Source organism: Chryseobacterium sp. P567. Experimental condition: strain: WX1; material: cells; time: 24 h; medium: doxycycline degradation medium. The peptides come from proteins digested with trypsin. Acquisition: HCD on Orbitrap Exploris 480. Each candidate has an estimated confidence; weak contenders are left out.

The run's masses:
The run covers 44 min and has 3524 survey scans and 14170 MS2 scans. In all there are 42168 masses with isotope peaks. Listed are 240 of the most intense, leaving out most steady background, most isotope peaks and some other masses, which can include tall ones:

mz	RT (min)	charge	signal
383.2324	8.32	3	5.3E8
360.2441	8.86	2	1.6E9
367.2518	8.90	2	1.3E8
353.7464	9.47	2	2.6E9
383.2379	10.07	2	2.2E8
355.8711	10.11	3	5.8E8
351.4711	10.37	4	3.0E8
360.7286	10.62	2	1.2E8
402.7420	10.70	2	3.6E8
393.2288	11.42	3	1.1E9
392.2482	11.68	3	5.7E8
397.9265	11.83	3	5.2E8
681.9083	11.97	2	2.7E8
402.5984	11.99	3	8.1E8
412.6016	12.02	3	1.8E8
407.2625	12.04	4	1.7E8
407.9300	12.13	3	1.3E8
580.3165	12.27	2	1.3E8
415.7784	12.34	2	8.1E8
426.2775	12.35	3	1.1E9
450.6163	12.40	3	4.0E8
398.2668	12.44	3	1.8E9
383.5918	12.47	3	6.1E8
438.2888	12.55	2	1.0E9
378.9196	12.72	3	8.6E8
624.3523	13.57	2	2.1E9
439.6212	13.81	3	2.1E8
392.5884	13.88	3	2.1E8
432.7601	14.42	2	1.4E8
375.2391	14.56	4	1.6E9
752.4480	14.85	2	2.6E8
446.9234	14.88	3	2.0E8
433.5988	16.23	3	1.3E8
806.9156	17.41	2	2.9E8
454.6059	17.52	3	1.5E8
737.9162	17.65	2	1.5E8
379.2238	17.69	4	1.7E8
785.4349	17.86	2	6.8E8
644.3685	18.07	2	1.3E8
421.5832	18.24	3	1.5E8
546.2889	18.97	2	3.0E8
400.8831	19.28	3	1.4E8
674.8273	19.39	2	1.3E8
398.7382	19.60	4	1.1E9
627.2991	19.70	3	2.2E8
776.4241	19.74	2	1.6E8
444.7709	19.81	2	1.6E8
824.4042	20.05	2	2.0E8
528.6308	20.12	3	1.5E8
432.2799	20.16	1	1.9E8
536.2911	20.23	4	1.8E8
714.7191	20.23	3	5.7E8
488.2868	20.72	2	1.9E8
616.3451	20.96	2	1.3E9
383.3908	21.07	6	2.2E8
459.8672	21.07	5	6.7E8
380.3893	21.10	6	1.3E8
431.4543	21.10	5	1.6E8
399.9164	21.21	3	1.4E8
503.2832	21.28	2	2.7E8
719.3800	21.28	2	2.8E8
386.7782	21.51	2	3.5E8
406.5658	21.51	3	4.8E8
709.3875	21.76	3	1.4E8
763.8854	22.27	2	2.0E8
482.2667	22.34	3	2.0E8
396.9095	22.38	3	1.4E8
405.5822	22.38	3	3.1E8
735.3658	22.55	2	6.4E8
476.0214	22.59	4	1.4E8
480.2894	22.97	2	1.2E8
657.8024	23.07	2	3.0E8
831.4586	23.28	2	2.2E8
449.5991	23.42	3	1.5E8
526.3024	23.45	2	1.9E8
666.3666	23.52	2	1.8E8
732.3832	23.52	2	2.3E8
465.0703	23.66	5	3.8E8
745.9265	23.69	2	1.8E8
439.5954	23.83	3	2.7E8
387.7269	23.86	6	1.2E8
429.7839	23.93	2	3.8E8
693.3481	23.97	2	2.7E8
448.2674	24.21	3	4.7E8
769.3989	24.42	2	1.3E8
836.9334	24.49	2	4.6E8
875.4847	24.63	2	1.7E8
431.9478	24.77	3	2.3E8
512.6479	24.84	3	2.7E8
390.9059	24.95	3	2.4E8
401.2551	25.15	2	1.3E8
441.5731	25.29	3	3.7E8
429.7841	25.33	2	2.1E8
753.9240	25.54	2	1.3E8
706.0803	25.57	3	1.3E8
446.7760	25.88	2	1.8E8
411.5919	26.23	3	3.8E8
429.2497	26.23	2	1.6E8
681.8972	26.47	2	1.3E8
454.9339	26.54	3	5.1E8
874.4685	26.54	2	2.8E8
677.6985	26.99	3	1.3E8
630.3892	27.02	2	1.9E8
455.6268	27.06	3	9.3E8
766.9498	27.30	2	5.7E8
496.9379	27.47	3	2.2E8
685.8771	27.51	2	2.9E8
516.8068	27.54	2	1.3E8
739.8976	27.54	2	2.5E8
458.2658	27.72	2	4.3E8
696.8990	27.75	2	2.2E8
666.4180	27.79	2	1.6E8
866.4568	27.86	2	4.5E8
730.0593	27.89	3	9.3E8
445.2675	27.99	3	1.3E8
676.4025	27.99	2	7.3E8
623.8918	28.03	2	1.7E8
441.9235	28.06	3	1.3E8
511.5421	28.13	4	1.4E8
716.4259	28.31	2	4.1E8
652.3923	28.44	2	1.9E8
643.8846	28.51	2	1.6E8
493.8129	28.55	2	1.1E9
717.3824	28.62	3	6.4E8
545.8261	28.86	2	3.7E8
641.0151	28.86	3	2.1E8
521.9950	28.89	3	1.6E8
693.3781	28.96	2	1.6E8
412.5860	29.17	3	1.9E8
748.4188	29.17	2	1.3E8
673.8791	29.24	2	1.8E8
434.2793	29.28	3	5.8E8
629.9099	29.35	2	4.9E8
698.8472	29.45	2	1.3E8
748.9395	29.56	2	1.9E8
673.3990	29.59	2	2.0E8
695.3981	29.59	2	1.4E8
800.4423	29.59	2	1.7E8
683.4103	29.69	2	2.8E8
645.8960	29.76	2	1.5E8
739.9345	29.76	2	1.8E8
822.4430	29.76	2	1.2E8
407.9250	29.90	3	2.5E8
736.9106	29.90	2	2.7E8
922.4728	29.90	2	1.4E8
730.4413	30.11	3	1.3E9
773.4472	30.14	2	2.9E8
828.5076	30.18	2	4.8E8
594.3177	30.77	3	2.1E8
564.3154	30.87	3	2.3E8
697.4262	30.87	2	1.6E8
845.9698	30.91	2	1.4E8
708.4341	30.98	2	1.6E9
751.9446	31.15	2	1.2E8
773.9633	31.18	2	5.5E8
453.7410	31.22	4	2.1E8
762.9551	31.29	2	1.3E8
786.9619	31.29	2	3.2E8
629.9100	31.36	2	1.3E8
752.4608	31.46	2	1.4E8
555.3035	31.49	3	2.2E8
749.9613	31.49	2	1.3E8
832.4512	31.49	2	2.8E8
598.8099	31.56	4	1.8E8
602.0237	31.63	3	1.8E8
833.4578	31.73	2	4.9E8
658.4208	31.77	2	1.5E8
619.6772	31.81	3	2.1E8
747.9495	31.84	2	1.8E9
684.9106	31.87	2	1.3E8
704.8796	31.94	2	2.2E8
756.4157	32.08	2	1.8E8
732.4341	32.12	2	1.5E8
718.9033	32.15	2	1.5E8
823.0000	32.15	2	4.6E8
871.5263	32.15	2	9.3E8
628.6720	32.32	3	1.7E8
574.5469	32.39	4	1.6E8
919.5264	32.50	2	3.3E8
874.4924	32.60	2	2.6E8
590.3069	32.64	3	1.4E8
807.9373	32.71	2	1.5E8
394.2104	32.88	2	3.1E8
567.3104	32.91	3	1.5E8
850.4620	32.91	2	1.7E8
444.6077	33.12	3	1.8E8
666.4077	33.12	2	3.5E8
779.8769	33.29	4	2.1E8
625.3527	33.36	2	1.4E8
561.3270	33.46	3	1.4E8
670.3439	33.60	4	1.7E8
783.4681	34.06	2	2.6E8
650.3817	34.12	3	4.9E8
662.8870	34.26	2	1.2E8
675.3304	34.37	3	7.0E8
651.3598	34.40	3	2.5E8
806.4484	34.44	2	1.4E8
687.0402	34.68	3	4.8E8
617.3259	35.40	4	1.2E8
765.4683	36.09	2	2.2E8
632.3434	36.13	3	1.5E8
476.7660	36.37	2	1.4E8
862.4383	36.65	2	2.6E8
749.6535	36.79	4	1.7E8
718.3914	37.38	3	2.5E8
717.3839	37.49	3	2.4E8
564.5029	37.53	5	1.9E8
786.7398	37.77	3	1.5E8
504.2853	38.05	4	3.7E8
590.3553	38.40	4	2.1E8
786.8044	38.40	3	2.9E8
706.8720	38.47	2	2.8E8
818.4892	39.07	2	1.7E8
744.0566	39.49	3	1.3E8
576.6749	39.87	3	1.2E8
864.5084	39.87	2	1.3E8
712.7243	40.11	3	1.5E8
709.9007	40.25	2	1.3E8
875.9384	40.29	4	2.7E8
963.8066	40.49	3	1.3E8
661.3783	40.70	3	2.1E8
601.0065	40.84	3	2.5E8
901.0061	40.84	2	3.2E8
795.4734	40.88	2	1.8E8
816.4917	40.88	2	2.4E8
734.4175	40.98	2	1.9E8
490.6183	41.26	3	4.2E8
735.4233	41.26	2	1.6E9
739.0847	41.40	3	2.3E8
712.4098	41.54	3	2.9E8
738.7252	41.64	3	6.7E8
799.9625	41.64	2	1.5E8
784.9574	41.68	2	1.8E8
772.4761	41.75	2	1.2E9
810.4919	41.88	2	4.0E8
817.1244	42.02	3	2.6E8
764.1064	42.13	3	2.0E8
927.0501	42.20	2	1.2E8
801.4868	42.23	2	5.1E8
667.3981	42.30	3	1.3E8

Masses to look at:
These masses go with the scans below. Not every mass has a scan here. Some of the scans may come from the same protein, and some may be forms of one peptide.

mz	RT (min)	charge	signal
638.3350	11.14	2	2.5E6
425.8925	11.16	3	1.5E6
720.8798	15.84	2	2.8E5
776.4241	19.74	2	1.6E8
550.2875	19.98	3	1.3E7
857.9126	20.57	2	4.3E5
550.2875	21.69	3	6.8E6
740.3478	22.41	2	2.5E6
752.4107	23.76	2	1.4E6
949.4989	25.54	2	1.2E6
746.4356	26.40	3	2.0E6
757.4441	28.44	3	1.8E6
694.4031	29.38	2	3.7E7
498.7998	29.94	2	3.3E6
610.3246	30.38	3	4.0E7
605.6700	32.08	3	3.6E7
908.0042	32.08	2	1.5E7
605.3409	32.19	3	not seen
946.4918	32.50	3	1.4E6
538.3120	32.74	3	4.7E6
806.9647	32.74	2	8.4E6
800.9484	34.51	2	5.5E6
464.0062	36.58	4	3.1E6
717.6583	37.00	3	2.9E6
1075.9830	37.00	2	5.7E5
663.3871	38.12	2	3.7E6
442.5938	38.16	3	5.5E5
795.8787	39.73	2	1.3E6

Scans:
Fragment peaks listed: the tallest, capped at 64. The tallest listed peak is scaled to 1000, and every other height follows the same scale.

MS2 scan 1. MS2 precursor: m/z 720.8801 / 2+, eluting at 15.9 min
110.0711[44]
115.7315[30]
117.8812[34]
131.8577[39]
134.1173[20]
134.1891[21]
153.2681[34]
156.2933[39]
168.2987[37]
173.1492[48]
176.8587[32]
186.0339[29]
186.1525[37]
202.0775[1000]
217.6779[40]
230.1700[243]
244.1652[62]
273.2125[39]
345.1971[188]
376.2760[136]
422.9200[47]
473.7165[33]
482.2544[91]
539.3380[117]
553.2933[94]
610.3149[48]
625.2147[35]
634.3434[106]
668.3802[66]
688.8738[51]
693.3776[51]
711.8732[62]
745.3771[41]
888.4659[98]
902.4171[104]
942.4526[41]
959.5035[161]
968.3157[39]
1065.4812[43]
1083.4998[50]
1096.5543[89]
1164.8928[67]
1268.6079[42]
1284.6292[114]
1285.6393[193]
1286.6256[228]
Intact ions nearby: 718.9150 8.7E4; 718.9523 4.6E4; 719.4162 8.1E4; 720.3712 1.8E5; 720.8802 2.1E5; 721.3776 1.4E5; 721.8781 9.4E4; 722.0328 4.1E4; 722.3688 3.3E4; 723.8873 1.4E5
Fragment matches: cleaved tag 230.1700 | b1 345.1971 | y6 959.5035 | y1 376.2760 | y2 539.3380 | b6 902.4171 | y5 888.4659 | b3 553.2933 | b2 482.2544 | y7 1096.5543 | y3 668.3802 | precursor-18^2 711.8732 | b4 610.3149 | imm H 110.0711 | b7 1065.4812
Leading candidate: [TMT6plex]-DHAGYEYK[TMT6plex] - 0.99
Protein: Ribose 5-phosphate isomerase B (rpiB, A0AAD0YU03, Chryseobacterium indologenes)

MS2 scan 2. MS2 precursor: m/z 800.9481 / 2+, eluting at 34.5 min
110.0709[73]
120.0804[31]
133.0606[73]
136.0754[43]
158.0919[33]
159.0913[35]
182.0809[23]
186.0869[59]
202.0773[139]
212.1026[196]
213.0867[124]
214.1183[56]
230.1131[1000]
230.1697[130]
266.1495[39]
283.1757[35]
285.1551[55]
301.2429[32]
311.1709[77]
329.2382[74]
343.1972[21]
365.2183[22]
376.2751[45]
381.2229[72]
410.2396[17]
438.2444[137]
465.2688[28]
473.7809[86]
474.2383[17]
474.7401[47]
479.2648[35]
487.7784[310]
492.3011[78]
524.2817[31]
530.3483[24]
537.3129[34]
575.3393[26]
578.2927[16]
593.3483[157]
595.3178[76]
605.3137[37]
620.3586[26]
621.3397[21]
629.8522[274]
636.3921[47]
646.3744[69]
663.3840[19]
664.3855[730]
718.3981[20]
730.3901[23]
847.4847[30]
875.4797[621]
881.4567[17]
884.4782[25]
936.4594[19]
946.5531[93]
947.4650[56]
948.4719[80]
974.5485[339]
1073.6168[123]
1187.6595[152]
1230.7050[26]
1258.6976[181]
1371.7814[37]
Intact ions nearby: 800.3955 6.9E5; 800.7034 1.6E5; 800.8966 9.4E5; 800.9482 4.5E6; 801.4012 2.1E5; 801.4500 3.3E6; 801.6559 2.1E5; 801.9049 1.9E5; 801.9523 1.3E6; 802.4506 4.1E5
Fragment matches: y2 230.1131 | b4 664.3855 | b6 875.4797 | b7 974.5485 | y2-18 212.1026 | b10 1258.6976 | b3 593.3483 | b9 1187.6595 | cleaved tag 230.1697 | y2-17 213.0867 | b8 1073.6168 | a7 946.5531 | b2 492.3011 | internal-PNV 311.1709 | internal-PNVVNA 595.3178 | b1 329.2382 | y1 133.0606 | b4-18 646.3744 | internal-NA 186.0869 | internal-NV 214.1183 | internal-VNA 285.1551 | a4 636.3921 | imm Y 136.0754 | b11 1371.7814 | internal-NA-28 158.0919 | a1 301.2429 | internal-PNVVN 524.2817 | a6 847.4847 | b3-18 575.3393 | a10 1230.7050 | y3 343.1972 | internal-PNVV 410.2396
Leading candidate: [TMT6plex]-VYTAPNVVNAIPN - 0.99
Protein: Multifunctional fusion protein (secD, A0A411DM27, Chryseobacterium indologenes)

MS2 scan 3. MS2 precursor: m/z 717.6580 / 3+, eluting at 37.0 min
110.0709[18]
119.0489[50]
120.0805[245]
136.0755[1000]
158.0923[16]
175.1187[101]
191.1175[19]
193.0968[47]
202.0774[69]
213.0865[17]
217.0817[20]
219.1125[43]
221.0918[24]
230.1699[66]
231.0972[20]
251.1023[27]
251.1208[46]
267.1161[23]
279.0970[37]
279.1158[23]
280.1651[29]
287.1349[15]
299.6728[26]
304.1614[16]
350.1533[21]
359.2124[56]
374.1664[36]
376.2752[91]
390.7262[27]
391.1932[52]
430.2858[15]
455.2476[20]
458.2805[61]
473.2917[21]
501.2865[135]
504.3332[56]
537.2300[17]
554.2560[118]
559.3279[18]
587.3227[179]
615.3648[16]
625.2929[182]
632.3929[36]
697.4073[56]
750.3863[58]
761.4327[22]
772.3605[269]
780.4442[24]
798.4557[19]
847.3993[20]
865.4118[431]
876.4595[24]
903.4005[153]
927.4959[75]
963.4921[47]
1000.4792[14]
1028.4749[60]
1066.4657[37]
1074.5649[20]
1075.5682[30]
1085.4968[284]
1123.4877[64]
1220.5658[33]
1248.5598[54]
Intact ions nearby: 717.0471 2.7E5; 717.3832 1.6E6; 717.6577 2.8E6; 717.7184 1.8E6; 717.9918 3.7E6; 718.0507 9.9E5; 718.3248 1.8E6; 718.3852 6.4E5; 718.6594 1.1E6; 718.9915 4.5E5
Fragment matches: imm Y 136.0755 | b5 865.4118 | b7 1085.4968 | y6 772.3605 | imm F 120.0805 | y5 625.2929 | b3 587.3227 | y7 903.4005 | y4 554.2560 | y1 175.1187 | cleaved tag 230.1699 | y9 1123.4877 | b2 458.2805 | b6 1028.4749 | b4 750.3863 | b1 359.2124 | b8 1248.5598 | y3 391.1932 | internal-YG-28 193.0968 | internal-MF-28 251.1208 | internal-FA 219.1125 | internal-YD 279.0970 | y8 1066.4657 | y3-17 374.1664 | a8 1220.5658 | internal-YS 251.1023 | internal-YG 221.0918 | internal-MF 279.1158 | internal-MFA 350.1533 | internal-SE 217.0817 | b5-18 847.3993 | internal-FA-28 191.1175 | a3 559.3279 | y4-17 537.2300 | y1-17 158.0923 | y2 304.1614 | a2 430.2858 | y2-17 287.1349 | a6 1000.4792
Leading candidate: [TMT6plex]-EVEYDYGYMFAYSER - 0.99
Protein: tRNA-2-methylthio-N(6)-dimethylallyladenosine synthase (miaB, A0A411DPD6, Chryseobacterium indologenes)

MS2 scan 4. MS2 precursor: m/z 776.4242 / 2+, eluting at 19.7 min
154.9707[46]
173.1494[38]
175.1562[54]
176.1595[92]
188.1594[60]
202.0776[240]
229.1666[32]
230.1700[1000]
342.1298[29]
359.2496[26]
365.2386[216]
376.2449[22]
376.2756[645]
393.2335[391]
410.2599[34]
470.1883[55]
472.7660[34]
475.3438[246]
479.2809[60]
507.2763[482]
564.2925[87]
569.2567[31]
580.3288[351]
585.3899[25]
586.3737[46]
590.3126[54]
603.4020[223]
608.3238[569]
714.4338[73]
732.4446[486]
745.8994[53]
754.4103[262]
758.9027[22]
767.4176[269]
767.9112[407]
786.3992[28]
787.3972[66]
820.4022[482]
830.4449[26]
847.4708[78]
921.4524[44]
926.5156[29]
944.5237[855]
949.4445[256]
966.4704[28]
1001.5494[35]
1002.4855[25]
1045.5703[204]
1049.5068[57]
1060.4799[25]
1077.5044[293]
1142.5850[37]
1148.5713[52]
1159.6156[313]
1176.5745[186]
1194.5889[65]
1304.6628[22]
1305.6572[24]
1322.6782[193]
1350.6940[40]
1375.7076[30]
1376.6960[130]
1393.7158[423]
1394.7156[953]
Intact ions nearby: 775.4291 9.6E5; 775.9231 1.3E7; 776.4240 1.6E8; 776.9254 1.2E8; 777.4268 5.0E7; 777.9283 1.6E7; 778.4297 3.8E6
Fragment matches: none
Leading candidate: no reliable match

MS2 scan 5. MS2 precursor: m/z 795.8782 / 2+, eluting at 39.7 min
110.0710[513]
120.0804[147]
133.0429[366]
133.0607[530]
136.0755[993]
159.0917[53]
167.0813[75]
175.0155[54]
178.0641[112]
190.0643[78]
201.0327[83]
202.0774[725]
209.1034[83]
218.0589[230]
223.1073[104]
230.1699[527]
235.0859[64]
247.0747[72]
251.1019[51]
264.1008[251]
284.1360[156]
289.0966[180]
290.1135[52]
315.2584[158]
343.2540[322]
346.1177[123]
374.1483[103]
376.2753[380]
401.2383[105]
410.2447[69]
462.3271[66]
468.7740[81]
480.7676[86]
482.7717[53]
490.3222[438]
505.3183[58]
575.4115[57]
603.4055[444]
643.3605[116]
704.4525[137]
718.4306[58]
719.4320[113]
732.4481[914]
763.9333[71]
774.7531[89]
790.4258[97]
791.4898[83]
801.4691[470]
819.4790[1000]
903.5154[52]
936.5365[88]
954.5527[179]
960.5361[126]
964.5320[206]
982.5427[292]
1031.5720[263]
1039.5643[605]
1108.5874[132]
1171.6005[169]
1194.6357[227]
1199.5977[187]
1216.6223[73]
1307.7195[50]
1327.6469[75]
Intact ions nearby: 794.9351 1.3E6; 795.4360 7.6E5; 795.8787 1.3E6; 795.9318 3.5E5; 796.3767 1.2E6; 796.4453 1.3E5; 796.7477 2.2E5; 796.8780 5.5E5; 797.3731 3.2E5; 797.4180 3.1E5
Fragment matches: b5 819.4790 | imm Y 136.0755 | b4 732.4481 | b7 1039.5643 | y1 133.0607 | cleaved tag 230.1699 | b5-18 801.4691 | b3 603.4055 | b2 490.3222 | imm C(cam) 133.0429 | b1 343.2540 | b6 982.5427 | y2 264.1008 | internal-GC[Carbamidomethyl] 218.0589 | b6-18 964.5320 | b8 1199.5977 | internal-C[Carbamidomethyl]Q 289.0966 | a6 954.5527 | a8 1171.6005 | a1 315.2584 | imm F 120.0804 | a4 704.4525 | internal-GC[Carbamidomethyl]Q 346.1177 | internal-SY-28 223.1073 | y3-18 374.1483 | a5 791.4898 | internal-GC[Carbamidomethyl]-28 190.0643 | b9 1327.6469 | y2-17 247.0747 | a2 462.3271 | a3 575.4115 | internal-SY 251.1019
Leading candidate: [TMT6plex]-LFLESYGC[Carbamidomethyl]QMN - 0.99
Protein: tRNA-2-methylthio-N(6)-dimethylallyladenosine synthase (miaB, A0A411DPD6, Chryseobacterium indologenes)

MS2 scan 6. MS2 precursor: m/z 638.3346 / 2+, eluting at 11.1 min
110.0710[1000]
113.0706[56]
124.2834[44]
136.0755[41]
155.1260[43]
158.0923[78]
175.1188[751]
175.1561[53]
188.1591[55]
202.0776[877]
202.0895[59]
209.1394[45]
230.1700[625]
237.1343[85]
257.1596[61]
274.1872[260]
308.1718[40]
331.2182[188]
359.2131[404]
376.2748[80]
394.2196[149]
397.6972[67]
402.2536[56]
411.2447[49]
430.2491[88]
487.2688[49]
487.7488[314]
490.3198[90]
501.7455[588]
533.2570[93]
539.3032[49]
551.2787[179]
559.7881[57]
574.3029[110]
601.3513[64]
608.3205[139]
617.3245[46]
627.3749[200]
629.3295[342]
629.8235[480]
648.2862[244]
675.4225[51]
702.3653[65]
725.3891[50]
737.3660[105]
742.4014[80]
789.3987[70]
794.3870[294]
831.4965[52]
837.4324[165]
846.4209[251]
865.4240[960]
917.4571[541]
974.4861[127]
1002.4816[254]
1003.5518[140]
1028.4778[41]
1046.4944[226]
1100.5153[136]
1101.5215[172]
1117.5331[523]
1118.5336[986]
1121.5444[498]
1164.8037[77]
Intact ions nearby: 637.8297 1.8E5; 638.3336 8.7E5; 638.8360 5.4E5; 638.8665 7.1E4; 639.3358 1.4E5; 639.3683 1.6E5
Fragment matches: imm H 110.0710 | b7 865.4240 | y1 175.1188 | cleaved tag 230.1700 | b8^2 501.7455 | y9 917.4571 | precursor-17^2 629.8235 | b1 359.2131 | precursor-18^2 629.3295 | b6 794.3870 | y2 274.1872 | b8 1002.4816 | y8 846.4209 | a1 331.2182 | b9^2 551.2787 | a7 837.4324 | y3-17 394.2196 | a8 974.4861 | b4 574.3029 | b5 737.3660 | b2 430.2491 | internal-HV 237.1343 | y1-17 158.0923 | y7 789.3987 | y6 702.3653 | y2-17 257.1596 | a2 402.2536 | b3 487.2688 | y5 539.3032 | y3 411.2447 | internal-HV-28 209.1394 | imm Y 136.0755 | internal-AHV 308.1718
Leading candidate: [TMT6plex]-EAGSYGAHVR - 0.99
Protein: Serine--tRNA ligase (EU348_13285, A0A411DP65, Chryseobacterium indologenes)

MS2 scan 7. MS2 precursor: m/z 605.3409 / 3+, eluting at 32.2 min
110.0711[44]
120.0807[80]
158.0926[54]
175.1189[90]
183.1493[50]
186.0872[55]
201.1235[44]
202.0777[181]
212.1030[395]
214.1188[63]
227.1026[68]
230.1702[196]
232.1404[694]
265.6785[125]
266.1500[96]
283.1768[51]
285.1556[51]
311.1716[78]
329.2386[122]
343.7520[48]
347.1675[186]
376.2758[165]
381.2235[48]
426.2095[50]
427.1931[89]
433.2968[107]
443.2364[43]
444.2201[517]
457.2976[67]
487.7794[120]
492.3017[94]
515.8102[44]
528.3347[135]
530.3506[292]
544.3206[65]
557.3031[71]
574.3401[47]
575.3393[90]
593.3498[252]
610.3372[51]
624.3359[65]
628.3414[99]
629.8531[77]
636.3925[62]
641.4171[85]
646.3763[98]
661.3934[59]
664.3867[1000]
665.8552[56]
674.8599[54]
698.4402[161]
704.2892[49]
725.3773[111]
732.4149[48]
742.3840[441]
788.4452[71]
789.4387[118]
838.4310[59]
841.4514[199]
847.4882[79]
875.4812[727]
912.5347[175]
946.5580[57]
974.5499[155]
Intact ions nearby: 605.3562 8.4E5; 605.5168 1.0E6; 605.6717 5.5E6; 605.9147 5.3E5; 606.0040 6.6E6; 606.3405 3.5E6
Relative to scan 2, this peptide measures about 213.12 Da heavier. Recurring here: that scan's b1, b2, b3, b4, b6 and b7. Moved by the same mass: scan 2's y2 to 443.2364 (y4 here).
Fragment matches: b4 664.3867 | b6 875.4812 | y2 232.1404 | b3 593.3498 | cleaved tag 230.1702 | b7 974.5499 | b1 329.2386 | b4-18 646.3763 | b2 492.3017 | y1 175.1189 | b3-18 575.3393 | a6 847.4882 | internal-PNV 311.1716 | a4 636.3925 | a7 946.5580 | y1-17 158.0926 | internal-VNA 285.1556 | y4-17 426.2095 | y4 443.2364
Leading candidate: [TMT6plex]-VYTAPNVVNAIPNGR - 0.99
Protein: Multifunctional fusion protein (secD, A0A411DM27, Chryseobacterium indologenes)

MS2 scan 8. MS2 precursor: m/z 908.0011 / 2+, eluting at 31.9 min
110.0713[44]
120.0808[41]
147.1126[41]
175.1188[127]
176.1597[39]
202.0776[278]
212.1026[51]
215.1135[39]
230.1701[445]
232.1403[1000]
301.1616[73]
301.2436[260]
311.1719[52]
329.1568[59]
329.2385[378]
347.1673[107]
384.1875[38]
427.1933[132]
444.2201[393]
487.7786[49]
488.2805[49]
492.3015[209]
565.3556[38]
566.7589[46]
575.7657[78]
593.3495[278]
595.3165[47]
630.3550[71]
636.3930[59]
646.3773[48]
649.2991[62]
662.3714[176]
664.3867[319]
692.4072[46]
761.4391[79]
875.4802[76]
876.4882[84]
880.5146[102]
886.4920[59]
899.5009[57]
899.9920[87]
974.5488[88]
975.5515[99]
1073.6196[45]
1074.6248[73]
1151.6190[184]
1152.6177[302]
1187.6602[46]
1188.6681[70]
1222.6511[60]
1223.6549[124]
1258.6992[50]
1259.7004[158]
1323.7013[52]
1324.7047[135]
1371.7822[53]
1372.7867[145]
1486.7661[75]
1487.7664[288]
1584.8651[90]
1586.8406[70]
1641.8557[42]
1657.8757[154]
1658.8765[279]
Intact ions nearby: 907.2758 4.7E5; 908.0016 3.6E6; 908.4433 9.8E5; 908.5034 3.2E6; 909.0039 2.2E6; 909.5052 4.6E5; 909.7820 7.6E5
Against scan 7, the neutral mass is about 0.99 Da heavier. Shared peaks include that scan's b1, b2, b3, b4, b6, b7, y1 and y2. Moved by the same mass: scan 7's y4 to 444.2201.
Fragment matches: y2 232.1403 | cleaved tag 230.1701 | y4 444.2201 | b1 329.2385 | b4 664.3867 | b3 593.3495 | a1 301.2436 | b2 492.3015 | y11 1151.6190 | y4-17 427.1933 | y1 175.1188 | y3 347.1673 | b7 M+1 975.5515 | b7 974.5488 | b6 M+1 876.4882 | b5 761.4391 | b6 875.4802 | y14 1486.7661 | y12 1222.6511 | a4 636.3930 | y3-18 329.1568 | b11 1371.7822 | internal-PNV 311.1719 | y13 1323.7013 | internal-PN 212.1026 | b10 1258.6992 | b4-18 646.3773 | internal-PNVVNA 595.3165 | b9 1187.6602 | b8 1073.6196 | y2-17 215.1135 | internal-TAPN 384.1875 | a3 565.3556
Leading candidate: [TMT6plex]-VYTAPNVVNAIPN[Deamidated]GR - 0.99
Protein: Multifunctional fusion protein (secD, A0A411DM27, Chryseobacterium indologenes)

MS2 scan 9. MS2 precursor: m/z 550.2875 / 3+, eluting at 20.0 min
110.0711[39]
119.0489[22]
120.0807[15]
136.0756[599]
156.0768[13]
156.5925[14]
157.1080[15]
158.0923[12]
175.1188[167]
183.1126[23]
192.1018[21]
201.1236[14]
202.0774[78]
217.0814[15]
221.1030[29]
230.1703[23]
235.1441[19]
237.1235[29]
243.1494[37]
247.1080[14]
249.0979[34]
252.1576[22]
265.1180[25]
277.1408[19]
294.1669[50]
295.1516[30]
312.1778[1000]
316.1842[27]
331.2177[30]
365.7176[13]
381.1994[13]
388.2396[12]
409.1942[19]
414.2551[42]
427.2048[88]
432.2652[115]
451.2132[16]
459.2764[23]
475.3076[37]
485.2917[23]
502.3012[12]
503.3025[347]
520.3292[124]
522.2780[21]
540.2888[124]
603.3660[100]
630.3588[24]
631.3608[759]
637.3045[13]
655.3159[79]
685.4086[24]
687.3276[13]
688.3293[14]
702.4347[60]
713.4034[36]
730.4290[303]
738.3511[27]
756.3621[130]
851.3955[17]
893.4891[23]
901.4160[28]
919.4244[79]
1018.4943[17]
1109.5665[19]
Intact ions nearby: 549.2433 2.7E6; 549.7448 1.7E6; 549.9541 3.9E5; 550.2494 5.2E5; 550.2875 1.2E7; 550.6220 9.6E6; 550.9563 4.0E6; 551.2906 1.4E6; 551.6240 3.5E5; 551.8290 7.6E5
Fragment matches: y2 312.1778 | b4 631.3608 | imm Y 136.0756 | b3 503.3025 | b5 730.4290 | y1 175.1188 | y6 756.3621 | y4 540.2888 | b2 432.2652 | a4 603.3660 | y3 427.2048 | y7 919.4244 | y5 655.3159 | a5 702.4347 | y2-18 294.1669 | b2-18 414.2551 | imm H 110.0711 | a3 475.3076 | b5-17 713.4034 | y2-17 295.1516 | b1 331.2177 | internal-YT-28 237.1235 | y7-18 901.4160 | y6-18 738.3511 | internal-YT 265.1180 | b3-18 485.2917 | cleaved tag 230.1703 | b6 893.4891 | y4-18 522.2780 | b8 1109.5665 | y3-18 409.1942 | y8 1018.4943 | y7-18^2 451.2132 | y1-18 157.1080 | internal-TD 217.0814 | y2^2 156.5925 | internal-YT-18 247.1080 | y5-18 637.3045 | y1-17 158.0923
Leading candidate: [TMT6plex]-TTAQVYTDLN[Deamidated]HR - 0.99
Protein: S9 family peptidase (EU348_10170, A0A411DME2, Chryseobacterium indologenes)

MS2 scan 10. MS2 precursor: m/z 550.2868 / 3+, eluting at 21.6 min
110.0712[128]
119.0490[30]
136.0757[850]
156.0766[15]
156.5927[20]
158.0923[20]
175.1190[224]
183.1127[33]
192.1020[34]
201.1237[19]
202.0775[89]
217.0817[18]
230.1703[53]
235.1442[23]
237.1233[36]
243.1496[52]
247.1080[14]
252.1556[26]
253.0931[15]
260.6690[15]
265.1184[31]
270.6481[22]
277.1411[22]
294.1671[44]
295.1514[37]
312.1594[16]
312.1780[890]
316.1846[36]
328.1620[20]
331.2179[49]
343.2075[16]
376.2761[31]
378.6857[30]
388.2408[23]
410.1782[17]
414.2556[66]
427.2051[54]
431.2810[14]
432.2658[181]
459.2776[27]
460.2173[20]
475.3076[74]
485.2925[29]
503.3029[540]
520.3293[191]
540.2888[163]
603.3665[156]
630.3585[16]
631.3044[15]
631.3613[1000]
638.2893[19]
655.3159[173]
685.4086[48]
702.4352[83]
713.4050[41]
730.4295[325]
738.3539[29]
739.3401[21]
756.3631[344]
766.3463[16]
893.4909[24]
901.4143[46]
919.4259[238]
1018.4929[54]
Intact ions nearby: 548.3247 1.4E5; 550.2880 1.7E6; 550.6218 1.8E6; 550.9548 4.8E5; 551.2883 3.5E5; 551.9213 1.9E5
Same precursor as scan 9, but 2 min later. Shared peaks include that scan's y2, y2^2, y3, y4, y5, y6, y7 and y8.
Fragment matches: b4 631.3613 | y2 312.1780 | imm Y 136.0757 | b3 503.3029 | y6 756.3631 | b5 730.4295 | y7 919.4259 | y1 175.1190 | b2 432.2658 | y5 655.3159 | y4 540.2888 | a4 603.3665 | imm H 110.0712 | a5 702.4352 | a3 475.3076 | b2-18 414.2556 | y3 427.2051 | y8 1018.4929 | cleaved tag 230.1703 | b1 331.2179 | y7-18 901.4143 | y2-18 294.1671 | b5-17 713.4050 | y2-17 295.1514 | internal-YT-28 237.1233 | internal-YT 265.1184 | y6^2 378.6857 | y6-18 738.3539 | b3-18 485.2925 | b6 893.4909 | y4^2 270.6481 | y6-17 739.3401 | y2^2 156.5927 | y7^2 460.2173 | y5^2 328.1620 | y1-17 158.0923 | y5-17 638.2893 | internal-TD 217.0817 | y3-17 410.1782 | internal-N[Deamidated]H 253.0931 | internal-YT-18 247.1080
Leading candidate: [TMT6plex]-TTAQVYTDLN[Deamidated]HR - 0.99
Protein: S9 family peptidase (EU348_10170, A0A411DME2, Chryseobacterium indologenes)

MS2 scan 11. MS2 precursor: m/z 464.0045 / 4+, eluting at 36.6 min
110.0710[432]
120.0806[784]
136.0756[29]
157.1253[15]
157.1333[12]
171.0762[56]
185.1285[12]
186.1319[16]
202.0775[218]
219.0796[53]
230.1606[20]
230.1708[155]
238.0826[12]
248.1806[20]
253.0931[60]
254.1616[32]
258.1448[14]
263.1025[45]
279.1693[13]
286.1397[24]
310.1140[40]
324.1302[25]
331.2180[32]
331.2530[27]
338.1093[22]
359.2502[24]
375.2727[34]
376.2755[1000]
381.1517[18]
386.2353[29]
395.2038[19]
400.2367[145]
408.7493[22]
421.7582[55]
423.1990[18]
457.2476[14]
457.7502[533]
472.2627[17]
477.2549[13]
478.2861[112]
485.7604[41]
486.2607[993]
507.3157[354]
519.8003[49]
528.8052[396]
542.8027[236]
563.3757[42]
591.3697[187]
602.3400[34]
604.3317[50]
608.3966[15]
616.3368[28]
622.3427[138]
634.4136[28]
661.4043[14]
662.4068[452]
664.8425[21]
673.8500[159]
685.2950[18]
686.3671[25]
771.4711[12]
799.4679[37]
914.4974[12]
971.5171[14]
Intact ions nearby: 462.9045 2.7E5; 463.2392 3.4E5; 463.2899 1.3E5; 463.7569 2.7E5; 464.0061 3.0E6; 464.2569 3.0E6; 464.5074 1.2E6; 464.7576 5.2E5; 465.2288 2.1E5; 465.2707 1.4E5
Fragment matches: y1 376.2755 | b7^2 486.2607 | imm F 120.0806 | b6^2 457.7502 | b4 662.4068 | imm H 110.0710 | y2 507.3157 | b8^2 542.8027 | b3 591.3697 | b10^2 673.8500 | cleaved tag 230.1708 | b5^2 400.2367 | y3 622.3427 | b2 478.2861 | internal-HD 253.0931 | y3-18 604.3317 | internal-FD 263.1025 | a3 563.3757 | internal-HDG 310.1140 | b5 799.4679 | y2^2 254.1616 | b1 331.2180 | a4 634.4136 | b9^2 616.3368 | internal-AHD 324.1302 | internal-DGL 286.1397 | y1-17 359.2502 | b10-18^2 664.8425 | internal-AHDG 381.1517 | internal-HDGL 423.1990 | b7 971.5171 | b7-18^2 477.2549 | b6 914.4974 | internal-IA-28 157.1333 | internal-IA 185.1285 | a5 771.4711
Leading candidate: [TMT6plex]-TFIAHDGLFDMK[TMT6plex] - 0.99
Protein: S9 family peptidase (EU348_10170, A0A411DME2, Chryseobacterium indologenes)

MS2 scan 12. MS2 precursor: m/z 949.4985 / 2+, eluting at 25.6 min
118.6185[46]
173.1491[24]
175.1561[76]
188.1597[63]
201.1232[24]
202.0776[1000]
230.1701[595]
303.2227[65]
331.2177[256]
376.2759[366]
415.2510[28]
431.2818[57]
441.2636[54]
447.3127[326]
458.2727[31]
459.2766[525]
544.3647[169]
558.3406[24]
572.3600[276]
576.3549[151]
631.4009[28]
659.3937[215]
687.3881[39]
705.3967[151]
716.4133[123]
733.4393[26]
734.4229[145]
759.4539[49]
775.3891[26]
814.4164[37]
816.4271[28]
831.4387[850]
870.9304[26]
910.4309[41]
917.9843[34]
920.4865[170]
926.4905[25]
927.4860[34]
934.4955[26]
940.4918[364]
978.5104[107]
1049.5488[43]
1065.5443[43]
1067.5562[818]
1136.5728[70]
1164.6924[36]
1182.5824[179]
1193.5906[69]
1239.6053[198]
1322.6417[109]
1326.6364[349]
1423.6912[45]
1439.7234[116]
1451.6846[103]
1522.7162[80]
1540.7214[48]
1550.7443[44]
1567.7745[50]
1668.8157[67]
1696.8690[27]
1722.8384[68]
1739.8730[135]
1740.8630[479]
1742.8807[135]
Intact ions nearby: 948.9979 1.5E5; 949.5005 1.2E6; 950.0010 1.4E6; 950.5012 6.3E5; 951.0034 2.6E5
Fragment matches: b6 831.4387 | y7 1067.5562 | cleaved tag 230.1701 | b2 459.2766 | y1 376.2759 | precursor-18^2 940.4918 | y10 1326.6364 | y2 447.3127 | b3 572.3600 | b1 331.2177 | b4 659.3937 | y9 1239.6053 | y8 1182.5824 | y6 920.4865 | a3 544.3647 | y3 576.3549 | y4 705.3967 | b5 716.4133 | y11 1439.7234 | b10 1322.6417 | b7 978.5104 | b11 1451.6846 | b12 1522.7162 | b9 1193.5906 | a1 303.2227 | a2 431.2818 | b2-18 441.2636 | y12 1567.7745 | a11 1423.6912 | y12-17 1550.7443 | b8 1065.5443 | y7-18 1049.5488 | y4-18 687.3881 | b6-17 814.4164 | a4 631.4009 | y5-17 816.4271 | y12-18^2 775.3891 | y3-18 558.3406 | internal-IS 201.1232
Leading candidate: [TMT6plex]-TQISGN[Deamidated]FSQEEAK[TMT6plex] - 0.99
Protein: Multifunctional fusion protein (secD, A0A411DM27, Chryseobacterium indologenes)

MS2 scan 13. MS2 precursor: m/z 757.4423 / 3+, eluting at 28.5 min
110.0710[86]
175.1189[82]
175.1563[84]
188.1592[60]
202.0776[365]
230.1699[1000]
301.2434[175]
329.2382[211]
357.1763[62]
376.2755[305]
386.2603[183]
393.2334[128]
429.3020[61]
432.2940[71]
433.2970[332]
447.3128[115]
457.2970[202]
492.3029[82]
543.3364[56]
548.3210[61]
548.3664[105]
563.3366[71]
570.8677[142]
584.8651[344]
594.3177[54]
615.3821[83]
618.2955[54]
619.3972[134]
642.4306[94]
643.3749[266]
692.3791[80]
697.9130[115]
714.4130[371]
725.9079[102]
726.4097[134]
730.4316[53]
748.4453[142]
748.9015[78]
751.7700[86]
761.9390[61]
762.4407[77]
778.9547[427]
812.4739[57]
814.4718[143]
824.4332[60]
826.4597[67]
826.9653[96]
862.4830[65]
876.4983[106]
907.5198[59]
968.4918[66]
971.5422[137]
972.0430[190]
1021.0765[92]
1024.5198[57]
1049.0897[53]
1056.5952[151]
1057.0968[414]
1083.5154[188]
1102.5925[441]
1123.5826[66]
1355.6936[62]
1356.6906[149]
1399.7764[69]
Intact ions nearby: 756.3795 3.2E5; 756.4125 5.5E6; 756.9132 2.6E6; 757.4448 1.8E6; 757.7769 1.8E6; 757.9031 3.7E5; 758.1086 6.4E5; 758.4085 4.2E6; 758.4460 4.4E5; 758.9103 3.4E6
Fragment matches: cleaved tag 230.1699 | y8 1102.5925 | y10^2 778.9547 | b5 714.4130 | b7^2 584.8651 | y1 376.2755 | b4 643.3749 | b1 329.2382 | b3 457.2970 | y14^2 M+1 972.0430 | b2 386.2603 | a1 301.2434 | y11^2 814.4718 | y5 748.4453 | y14^2 971.5422 | y4 619.3972 | y2 447.3128 | b9^2 697.9130 | y6 876.4983 | b11^2 M+1 826.9653 | precursor-17^3 751.7700 | a4 615.3821 | b10^2 M+1 762.4407 | b11^2 826.4597 | b10^2 761.9390 | a3 429.3020 | y12^2 907.5198 | y9^2 730.4316
Leading candidate: [TMT6plex]-VGAWAPK[TMT6plex]PEQEATAK[TMT6plex] - 0.99
Protein: Aminotransferase class I/II-fold pyridoxal phosphate-dependent enzyme (EU348_11375, A0A411DN26, Chryseobacterium indologenes)

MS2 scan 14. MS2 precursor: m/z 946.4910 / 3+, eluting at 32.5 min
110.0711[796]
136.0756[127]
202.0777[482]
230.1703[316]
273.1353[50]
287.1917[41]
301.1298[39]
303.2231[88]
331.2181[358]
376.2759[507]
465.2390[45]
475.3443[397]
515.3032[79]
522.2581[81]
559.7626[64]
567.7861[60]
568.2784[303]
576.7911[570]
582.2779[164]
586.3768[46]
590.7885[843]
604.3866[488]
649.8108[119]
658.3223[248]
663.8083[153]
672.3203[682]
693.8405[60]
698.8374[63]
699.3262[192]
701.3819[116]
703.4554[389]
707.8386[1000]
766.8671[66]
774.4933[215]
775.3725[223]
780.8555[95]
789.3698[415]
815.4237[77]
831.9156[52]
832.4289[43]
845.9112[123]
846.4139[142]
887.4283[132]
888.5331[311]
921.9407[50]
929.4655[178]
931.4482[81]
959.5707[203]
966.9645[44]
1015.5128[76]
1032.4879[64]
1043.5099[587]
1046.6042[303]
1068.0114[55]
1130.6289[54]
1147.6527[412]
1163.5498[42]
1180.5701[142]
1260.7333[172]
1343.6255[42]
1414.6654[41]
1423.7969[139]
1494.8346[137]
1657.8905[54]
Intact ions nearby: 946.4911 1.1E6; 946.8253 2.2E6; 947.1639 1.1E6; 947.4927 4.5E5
Fragment matches: b10^2 707.8386 | b8^2 590.7885 | imm H 110.0711 | b9^2 672.3203 | b7 1043.5099 | y1 376.2759 | y3 604.3866 | b11^2 789.3698 | y9 1147.6527 | y2 475.3443 | y4 703.4554 | b1 331.2181 | cleaved tag 230.1703 | y6 888.5331 | y8 1046.6042 | y5 774.4933 | y7 959.5707 | b10-17^2 699.3262 | b6 929.4655 | y10 1260.7333 | b8-17^2 582.2779 | b9-17^2 663.8083 | b8 1180.5701 | b12^2 M+1 846.4139 | y11 1423.7969 | y12 1494.8346 | b13-18^2 887.4283 | imm Y 136.0756 | b12^2 845.9112 | b4 701.3819 | b11-17^2 780.8555 | a1 303.2231 | b3 515.3032 | b5 815.4237 | a7 1015.5128 | b16^2 1032.4879 | b10-18^2 698.8374 | b17^2 1068.0114 | y13 1657.8905 | y9-17 1130.6289 | internal-WN-28 273.1353 | y3-18 586.3768 | b15-17^2 966.9645 | b9 1343.6255 | b8-17 1163.5498 | b10 1414.6654 | internal-WN 301.1298
Leading candidate: [TMT6plex]-TPSWNNNHYAYLTSANAVEVK[TMT6plex] - 0.99
Protein: Aminotransferase class I/II-fold pyridoxal phosphate-dependent enzyme (EU348_11375, A0A411DN26, Chryseobacterium indologenes)

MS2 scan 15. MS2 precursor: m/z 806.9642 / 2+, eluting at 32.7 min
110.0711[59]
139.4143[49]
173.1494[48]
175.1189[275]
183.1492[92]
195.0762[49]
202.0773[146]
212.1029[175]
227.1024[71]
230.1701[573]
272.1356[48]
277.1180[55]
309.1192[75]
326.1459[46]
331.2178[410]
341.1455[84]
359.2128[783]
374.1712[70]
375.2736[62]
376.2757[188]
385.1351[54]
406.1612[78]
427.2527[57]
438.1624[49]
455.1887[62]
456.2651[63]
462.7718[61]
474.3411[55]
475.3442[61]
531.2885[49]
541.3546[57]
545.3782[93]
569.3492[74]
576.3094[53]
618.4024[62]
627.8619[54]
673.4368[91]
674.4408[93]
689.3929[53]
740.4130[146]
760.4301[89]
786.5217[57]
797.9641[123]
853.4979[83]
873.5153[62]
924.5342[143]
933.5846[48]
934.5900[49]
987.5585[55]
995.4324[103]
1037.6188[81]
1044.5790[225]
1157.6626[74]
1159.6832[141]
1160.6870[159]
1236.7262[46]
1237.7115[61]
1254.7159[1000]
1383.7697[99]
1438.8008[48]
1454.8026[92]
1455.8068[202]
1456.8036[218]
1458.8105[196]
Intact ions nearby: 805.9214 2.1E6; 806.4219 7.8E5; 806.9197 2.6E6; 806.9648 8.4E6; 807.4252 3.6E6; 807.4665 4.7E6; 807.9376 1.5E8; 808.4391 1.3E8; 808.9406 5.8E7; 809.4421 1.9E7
Fragment matches: y12 1254.7159 | b1 359.2128 | cleaved tag 230.1701 | a1 331.2178 | y1 175.1189 | y10 1044.5790 | b5 740.4130 | b7 924.5342 | precursor-18^2 797.9641 | y7 760.4301 | b6 853.4979 | b8 1037.6188 | b3 569.3492 | y11 1157.6626 | b2 456.2651 | y8 873.5153 | a3 541.3546 | y9 987.5585 | y12^2 627.8619 | y6 689.3929 | y5 576.3094 | b12 1438.8008
Leading candidate: [TMT6plex]-EPIGNLALSNSIR - 0.99
Protein: SDR family oxidoreductase (EU348_11450, A0A411DN09, Chryseobacterium indologenes)

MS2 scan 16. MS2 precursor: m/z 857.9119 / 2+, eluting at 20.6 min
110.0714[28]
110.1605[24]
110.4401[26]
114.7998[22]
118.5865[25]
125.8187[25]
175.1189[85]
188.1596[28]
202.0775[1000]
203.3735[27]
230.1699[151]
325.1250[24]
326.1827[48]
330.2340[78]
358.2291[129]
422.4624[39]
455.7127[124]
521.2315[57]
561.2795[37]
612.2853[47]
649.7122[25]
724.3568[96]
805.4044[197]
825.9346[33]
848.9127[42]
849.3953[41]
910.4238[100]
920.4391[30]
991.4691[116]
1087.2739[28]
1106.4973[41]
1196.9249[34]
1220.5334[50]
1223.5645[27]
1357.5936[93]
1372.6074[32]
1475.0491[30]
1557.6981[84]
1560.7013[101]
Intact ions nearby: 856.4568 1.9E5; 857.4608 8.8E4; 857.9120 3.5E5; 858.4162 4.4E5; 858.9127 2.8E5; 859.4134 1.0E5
Fragment matches: y7 805.4044 | cleaved tag 230.1699 | b1 358.2291 | b6^2 455.7127 | y9 991.4691 | b6 910.4238 | b4 724.3568 | y12 1357.5936 | y1 175.1189 | a1 330.2340 | b7^2 521.2315 | y11 1220.5334 | y3-17 326.1827 | b9-18^2 612.2853 | precursor-18^2 848.9127 | precursor-17^2 849.3953 | y10 1106.4973 | y5 561.2795 | b10 1372.6074 | y8 920.4391 | imm H 110.0714 | b9-18 1223.5645
Leading candidate: [TMT6plex]-QHNDAN[Deamidated]MISMPAR - 0.99
Protein: Ribose 5-phosphate isomerase B (rpiB, A0AAD0YU03, Chryseobacterium indologenes)

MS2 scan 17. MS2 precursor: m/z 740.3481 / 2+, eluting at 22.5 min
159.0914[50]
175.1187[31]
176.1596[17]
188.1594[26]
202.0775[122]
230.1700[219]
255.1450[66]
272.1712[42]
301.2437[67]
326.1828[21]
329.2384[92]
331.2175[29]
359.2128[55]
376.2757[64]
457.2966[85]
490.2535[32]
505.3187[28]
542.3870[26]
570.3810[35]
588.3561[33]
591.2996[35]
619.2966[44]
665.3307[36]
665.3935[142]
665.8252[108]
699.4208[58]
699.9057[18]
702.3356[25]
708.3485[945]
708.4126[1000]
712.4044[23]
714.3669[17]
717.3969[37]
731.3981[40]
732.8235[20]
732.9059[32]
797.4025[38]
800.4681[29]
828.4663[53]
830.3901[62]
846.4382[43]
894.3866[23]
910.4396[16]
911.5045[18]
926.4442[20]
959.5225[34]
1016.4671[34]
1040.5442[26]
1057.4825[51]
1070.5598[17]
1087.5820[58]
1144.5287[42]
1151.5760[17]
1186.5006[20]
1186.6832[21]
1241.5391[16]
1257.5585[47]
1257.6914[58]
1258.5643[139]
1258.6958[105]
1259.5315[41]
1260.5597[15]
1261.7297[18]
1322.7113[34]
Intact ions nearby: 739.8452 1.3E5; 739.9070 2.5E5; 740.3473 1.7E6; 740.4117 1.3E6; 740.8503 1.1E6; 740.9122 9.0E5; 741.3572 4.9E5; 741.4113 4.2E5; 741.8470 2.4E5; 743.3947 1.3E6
Fragment matches: precursor-64^2 708.3485 | cleaved tag 230.1700 | y2-17 255.1450 | b5-64 830.3901 | b1 359.2128 | y8-64 1057.4825 | imm W 159.0914 | b3 619.2966 | b7-64 1144.5287 | y2 272.1712 | y6-64 797.4025 | a3 591.2996 | b6-64 1016.4671 | b2 490.2535 | y1 175.1187 | a1 331.2175 | b4-64 702.3356 | b5 894.3866 | y7-64 926.4442 | y5 714.3669
Leading candidate: [TMT6plex]-EMEM[Oxidation]QWQPR - 0.90
Protein: TonB-dependent receptor (EU348_09535, A0A411DM21, Chryseobacterium indologenes)

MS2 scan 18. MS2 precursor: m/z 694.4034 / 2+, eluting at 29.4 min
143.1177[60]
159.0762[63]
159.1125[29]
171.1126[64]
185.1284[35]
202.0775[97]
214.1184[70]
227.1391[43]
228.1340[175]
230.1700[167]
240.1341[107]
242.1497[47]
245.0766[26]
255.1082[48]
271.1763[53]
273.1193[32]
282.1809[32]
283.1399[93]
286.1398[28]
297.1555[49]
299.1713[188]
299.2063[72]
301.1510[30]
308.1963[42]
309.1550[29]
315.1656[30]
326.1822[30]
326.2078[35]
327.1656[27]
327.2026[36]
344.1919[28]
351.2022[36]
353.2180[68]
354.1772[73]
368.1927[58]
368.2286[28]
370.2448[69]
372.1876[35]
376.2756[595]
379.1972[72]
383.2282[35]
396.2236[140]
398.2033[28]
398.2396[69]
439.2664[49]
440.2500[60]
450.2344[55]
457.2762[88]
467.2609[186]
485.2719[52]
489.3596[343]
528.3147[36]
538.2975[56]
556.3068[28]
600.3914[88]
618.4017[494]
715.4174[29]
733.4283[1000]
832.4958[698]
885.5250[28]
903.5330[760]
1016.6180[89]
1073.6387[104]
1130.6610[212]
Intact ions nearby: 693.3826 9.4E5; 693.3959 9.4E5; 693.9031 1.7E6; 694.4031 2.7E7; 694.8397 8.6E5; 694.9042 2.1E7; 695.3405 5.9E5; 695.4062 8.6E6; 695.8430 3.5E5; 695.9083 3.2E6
Fragment matches: y4 733.4283 | y6 903.5330 | y5 832.4958 | y1 376.2756 | y3 618.4017 | y2 489.3596 | y9 1130.6610 | internal-GGLA 299.1713 | b6-18 467.2609 | internal-GGL 228.1340 | cleaved tag 230.1700 | b3-18 240.1341 | y8 1073.6387 | y7 1016.6180 | a6 457.2762 | y3-18 600.3914 | b5-18 354.1772 | internal-VGG 214.1184 | internal-GL 171.1126 | b2 159.0762 | internal-GL-28 143.1177 | b7-18 538.2975 | b6 485.2719 | b4-18 297.1555 | internal-GLA 242.1497 | internal-VGGL 327.2026 | y8-18^2 528.3147 | b5 372.1876 | internal-LA 185.1284 | b4 315.1656 | internal-SVGG 301.1510 | y4-18 715.4174 | a5 344.1919 | b7 556.3068 | internal-AVD 286.1398 | y6-18 885.5250 | internal-DE 245.0766
Leading candidate: ASVGGLAVDEIK[TMT6plex] - 0.99
Protein: Aminotransferase class I/II-fold pyridoxal phosphate-dependent enzyme (EU348_11375, A0A411DN26, Chryseobacterium indologenes)

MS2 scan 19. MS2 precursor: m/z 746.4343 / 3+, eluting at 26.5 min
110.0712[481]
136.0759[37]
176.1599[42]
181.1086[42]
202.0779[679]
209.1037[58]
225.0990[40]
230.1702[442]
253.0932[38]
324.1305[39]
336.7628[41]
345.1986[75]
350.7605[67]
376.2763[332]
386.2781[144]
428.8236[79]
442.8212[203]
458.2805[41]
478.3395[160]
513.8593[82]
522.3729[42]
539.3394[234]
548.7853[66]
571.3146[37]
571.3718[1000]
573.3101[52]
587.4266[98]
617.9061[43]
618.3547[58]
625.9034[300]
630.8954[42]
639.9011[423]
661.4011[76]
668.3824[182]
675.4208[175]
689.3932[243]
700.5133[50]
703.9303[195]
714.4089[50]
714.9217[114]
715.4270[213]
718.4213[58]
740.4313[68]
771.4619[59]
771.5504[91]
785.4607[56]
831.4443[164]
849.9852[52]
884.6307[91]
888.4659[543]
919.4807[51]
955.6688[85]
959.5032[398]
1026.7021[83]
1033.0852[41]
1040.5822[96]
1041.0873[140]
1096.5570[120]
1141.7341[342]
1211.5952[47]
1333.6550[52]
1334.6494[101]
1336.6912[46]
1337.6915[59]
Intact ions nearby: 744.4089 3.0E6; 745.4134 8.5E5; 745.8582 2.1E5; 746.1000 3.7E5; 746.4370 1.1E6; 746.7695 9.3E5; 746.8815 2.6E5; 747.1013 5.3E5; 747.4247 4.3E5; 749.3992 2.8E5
Relative to scan 1, the neutral mass is about 796.54 Da heavier. Recurring here: that scan's y1, y2, y3, y5, y6 and y7. Moved by the same mass: scan 1's b1 to 1141.7341 (b7 here).
Fragment matches: b7^2 571.3718 | y5 888.4659 | imm H 110.0712 | cleaved tag 230.1702 | b8^2 639.9011 | y6 959.5032 | b7 1141.7341 | y1 376.2763 | y2 539.3394 | b4^2 442.8212 | b10^2 703.9303 | y3 668.3824 | b9^2 675.4208 | y4 831.4443 | b5^2 478.3395 | b3^2 386.2781 | y7 1096.5570 | b1 587.4266 | b3 771.5504 | b4 884.6307 | b5 955.6688 | b6 1026.7021 | b6^2 513.8593 | precursor-18^3 740.4313 | b2^2 350.7605 | y7^2 548.7853 | internal-HA 209.1037 | b11^2 785.4607 | b12^2 849.9852 | b2 700.5133 | y8 1211.5952 | internal-HA-28 181.1086 | b8-18^2 630.8954 | internal-DH-28 225.0990 | internal-ADH 324.1305 | internal-DH 253.0932 | imm Y 136.0759
Leading candidate: [TMT6plex]-K[TMT6plex]IAIAADHAGYEYK[TMT6plex] - 0.99
Protein: Ribose 5-phosphate isomerase B (rpiB, A0AAD0YU03, Chryseobacterium indologenes)

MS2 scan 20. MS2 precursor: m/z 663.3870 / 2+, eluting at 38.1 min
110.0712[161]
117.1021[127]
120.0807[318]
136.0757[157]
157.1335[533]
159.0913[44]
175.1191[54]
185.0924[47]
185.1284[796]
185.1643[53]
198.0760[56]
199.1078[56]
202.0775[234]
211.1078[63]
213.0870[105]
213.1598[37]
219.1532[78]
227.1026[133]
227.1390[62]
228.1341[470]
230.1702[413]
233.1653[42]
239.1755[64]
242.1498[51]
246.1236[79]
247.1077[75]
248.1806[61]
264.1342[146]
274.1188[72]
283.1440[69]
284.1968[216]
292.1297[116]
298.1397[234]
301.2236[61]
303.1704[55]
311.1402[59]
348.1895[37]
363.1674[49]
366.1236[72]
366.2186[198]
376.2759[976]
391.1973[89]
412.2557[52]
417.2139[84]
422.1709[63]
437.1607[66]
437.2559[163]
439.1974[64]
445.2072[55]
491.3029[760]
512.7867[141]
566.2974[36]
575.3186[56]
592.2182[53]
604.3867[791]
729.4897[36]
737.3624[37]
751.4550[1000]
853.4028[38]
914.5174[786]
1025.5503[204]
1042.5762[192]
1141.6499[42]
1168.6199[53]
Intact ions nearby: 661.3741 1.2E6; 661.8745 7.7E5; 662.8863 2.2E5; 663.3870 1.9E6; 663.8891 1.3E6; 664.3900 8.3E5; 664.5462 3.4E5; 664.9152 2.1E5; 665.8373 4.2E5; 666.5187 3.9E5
Fragment matches: y4 751.4550 | y1 376.2759 | b2 185.1284 | y3 604.3867 | y5 914.5174 | y2 491.3029 | a2 157.1335 | internal-VQ 228.1341 | cleaved tag 230.1702 | imm F 120.0807 | b3 284.1968 | y6-17 1025.5503 | y6 1042.5762 | imm Y 136.0757 | internal-QY-28 264.1342 | y6-18^2 512.7867 | internal-QY 292.1297 | internal-VQY 391.1973 | internal-YF-28 283.1440 | internal-QYF 439.1974 | internal-YF 311.1402 | b5 575.3186 | internal-LV-28 185.1643 | b4 412.2557 | y7 1141.6499 | internal-LV 213.1598
Leading candidate: ALVQYFLDK[TMT6plex] - 0.99
Protein: Serine--tRNA ligase (EU348_13285, A0A411DP65, Chryseobacterium indologenes)

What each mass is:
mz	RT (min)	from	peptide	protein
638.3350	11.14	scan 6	[TMT6plex]-EAGSYGAHVR	Serine--tRNA ligase (A0A411DP65)
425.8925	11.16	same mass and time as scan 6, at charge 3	[TMT6plex]-EAGSYGAHVR	Serine--tRNA ligase (A0A411DP65)
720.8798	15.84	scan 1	[TMT6plex]-DHAGYEYK[TMT6plex]	rpiB
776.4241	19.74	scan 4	unlabelled	-
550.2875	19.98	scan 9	[TMT6plex]-TTAQVYTDLN[Deamidated]HR	S9 family peptidase (A0A411DME2)
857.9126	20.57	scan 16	[TMT6plex]-QHNDAN[Deamidated]MISMPAR	rpiB
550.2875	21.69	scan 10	[TMT6plex]-TTAQVYTDLN[Deamidated]HR	S9 family peptidase (A0A411DME2)
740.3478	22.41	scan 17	[TMT6plex]-EMEM[Oxidation]QWQPR	TonB-dependent receptor (A0A411DM21)
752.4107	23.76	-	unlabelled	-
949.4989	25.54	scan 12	[TMT6plex]-TQISGN[Deamidated]FSQEEAK[TMT6plex]	secD
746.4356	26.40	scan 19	[TMT6plex]-K[TMT6plex]IAIAADHAGYEYK[TMT6plex]	rpiB
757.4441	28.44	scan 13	[TMT6plex]-VGAWAPK[TMT6plex]PEQEATAK[TMT6plex]	Aminotransferase class I/II-fold pyridoxal phosphate-dependent enzyme (A0A411DN26)
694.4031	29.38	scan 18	ASVGGLAVDEIK[TMT6plex]	Aminotransferase class I/II-fold pyridoxal phosphate-dependent enzyme (A0A411DN26)
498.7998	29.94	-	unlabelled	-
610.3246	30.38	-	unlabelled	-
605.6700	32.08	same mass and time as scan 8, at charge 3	[TMT6plex]-VYTAPNVVNAIPN[Deamidated]GR	secD
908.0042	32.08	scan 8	[TMT6plex]-VYTAPNVVNAIPN[Deamidated]GR	secD
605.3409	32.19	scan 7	[TMT6plex]-VYTAPNVVNAIPNGR	secD
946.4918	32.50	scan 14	[TMT6plex]-TPSWNNNHYAYLTSANAVEVK[TMT6plex]	Aminotransferase class I/II-fold pyridoxal phosphate-dependent enzyme (A0A411DN26)
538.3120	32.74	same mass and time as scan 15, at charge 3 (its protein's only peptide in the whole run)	[TMT6plex]-EPIGNLALSNSIR	SDR family oxidoreductase (A0A411DN09) (rests on one peptide)
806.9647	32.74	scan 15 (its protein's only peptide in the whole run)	[TMT6plex]-EPIGNLALSNSIR	SDR family oxidoreductase (A0A411DN09) (rests on one peptide)
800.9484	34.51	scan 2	[TMT6plex]-VYTAPNVVNAIPN	secD
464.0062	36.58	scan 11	[TMT6plex]-TFIAHDGLFDMK[TMT6plex]	S9 family peptidase (A0A411DME2)
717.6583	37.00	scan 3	[TMT6plex]-EVEYDYGYMFAYSER	miaB
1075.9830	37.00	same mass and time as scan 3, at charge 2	[TMT6plex]-EVEYDYGYMFAYSER	miaB
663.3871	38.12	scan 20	ALVQYFLDK[TMT6plex]	Serine--tRNA ligase (A0A411DP65)
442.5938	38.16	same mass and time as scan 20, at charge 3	ALVQYFLDK[TMT6plex]	Serine--tRNA ligase (A0A411DP65)
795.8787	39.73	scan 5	[TMT6plex]-LFLESYGC[Carbamidomethyl]QMN	miaB

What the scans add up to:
- Scans 1, 16 and 19: 3 peptides of Ribose 5-phosphate isomerase B (rpiB, A0AAD0YU03, Chryseobacterium indologenes). These scans cover residues 4-17 and 98-110 of its 144 residues.
- Scans 2, 7, 8 and 12: 3 peptides of Multifunctional fusion protein (secD, A0A411DM27, Chryseobacterium indologenes). These scans cover residues 400-427 of its 969 residues.
- Scans 3 and 5: 2 peptides of tRNA-2-methylthio-N(6)-dimethylallyladenosine synthase (miaB, A0A411DPD6, Chryseobacterium indologenes). These scans cover residues 27-37 and 362-376 of its 478 residues.
- Scans 6 and 20: 2 peptides of Serine--tRNA ligase (EU348_13285, A0A411DP65, Chryseobacterium indologenes). These scans cover residues 179-187 and 266-275 of its 422 residues.
- Scans 9, 10 and 11: 2 peptides of S9 family peptidase (EU348_10170, A0A411DME2, Chryseobacterium indologenes). These scans cover residues 153-164 and 546-557 of its 664 residues.
- Scans 13, 14 and 18: 3 peptides of Aminotransferase class I/II-fold pyridoxal phosphate-dependent enzyme (EU348_11375, A0A411DN26, Chryseobacterium indologenes). These scans cover residues 124-144, 275-289 and 392-403 of its 417 residues.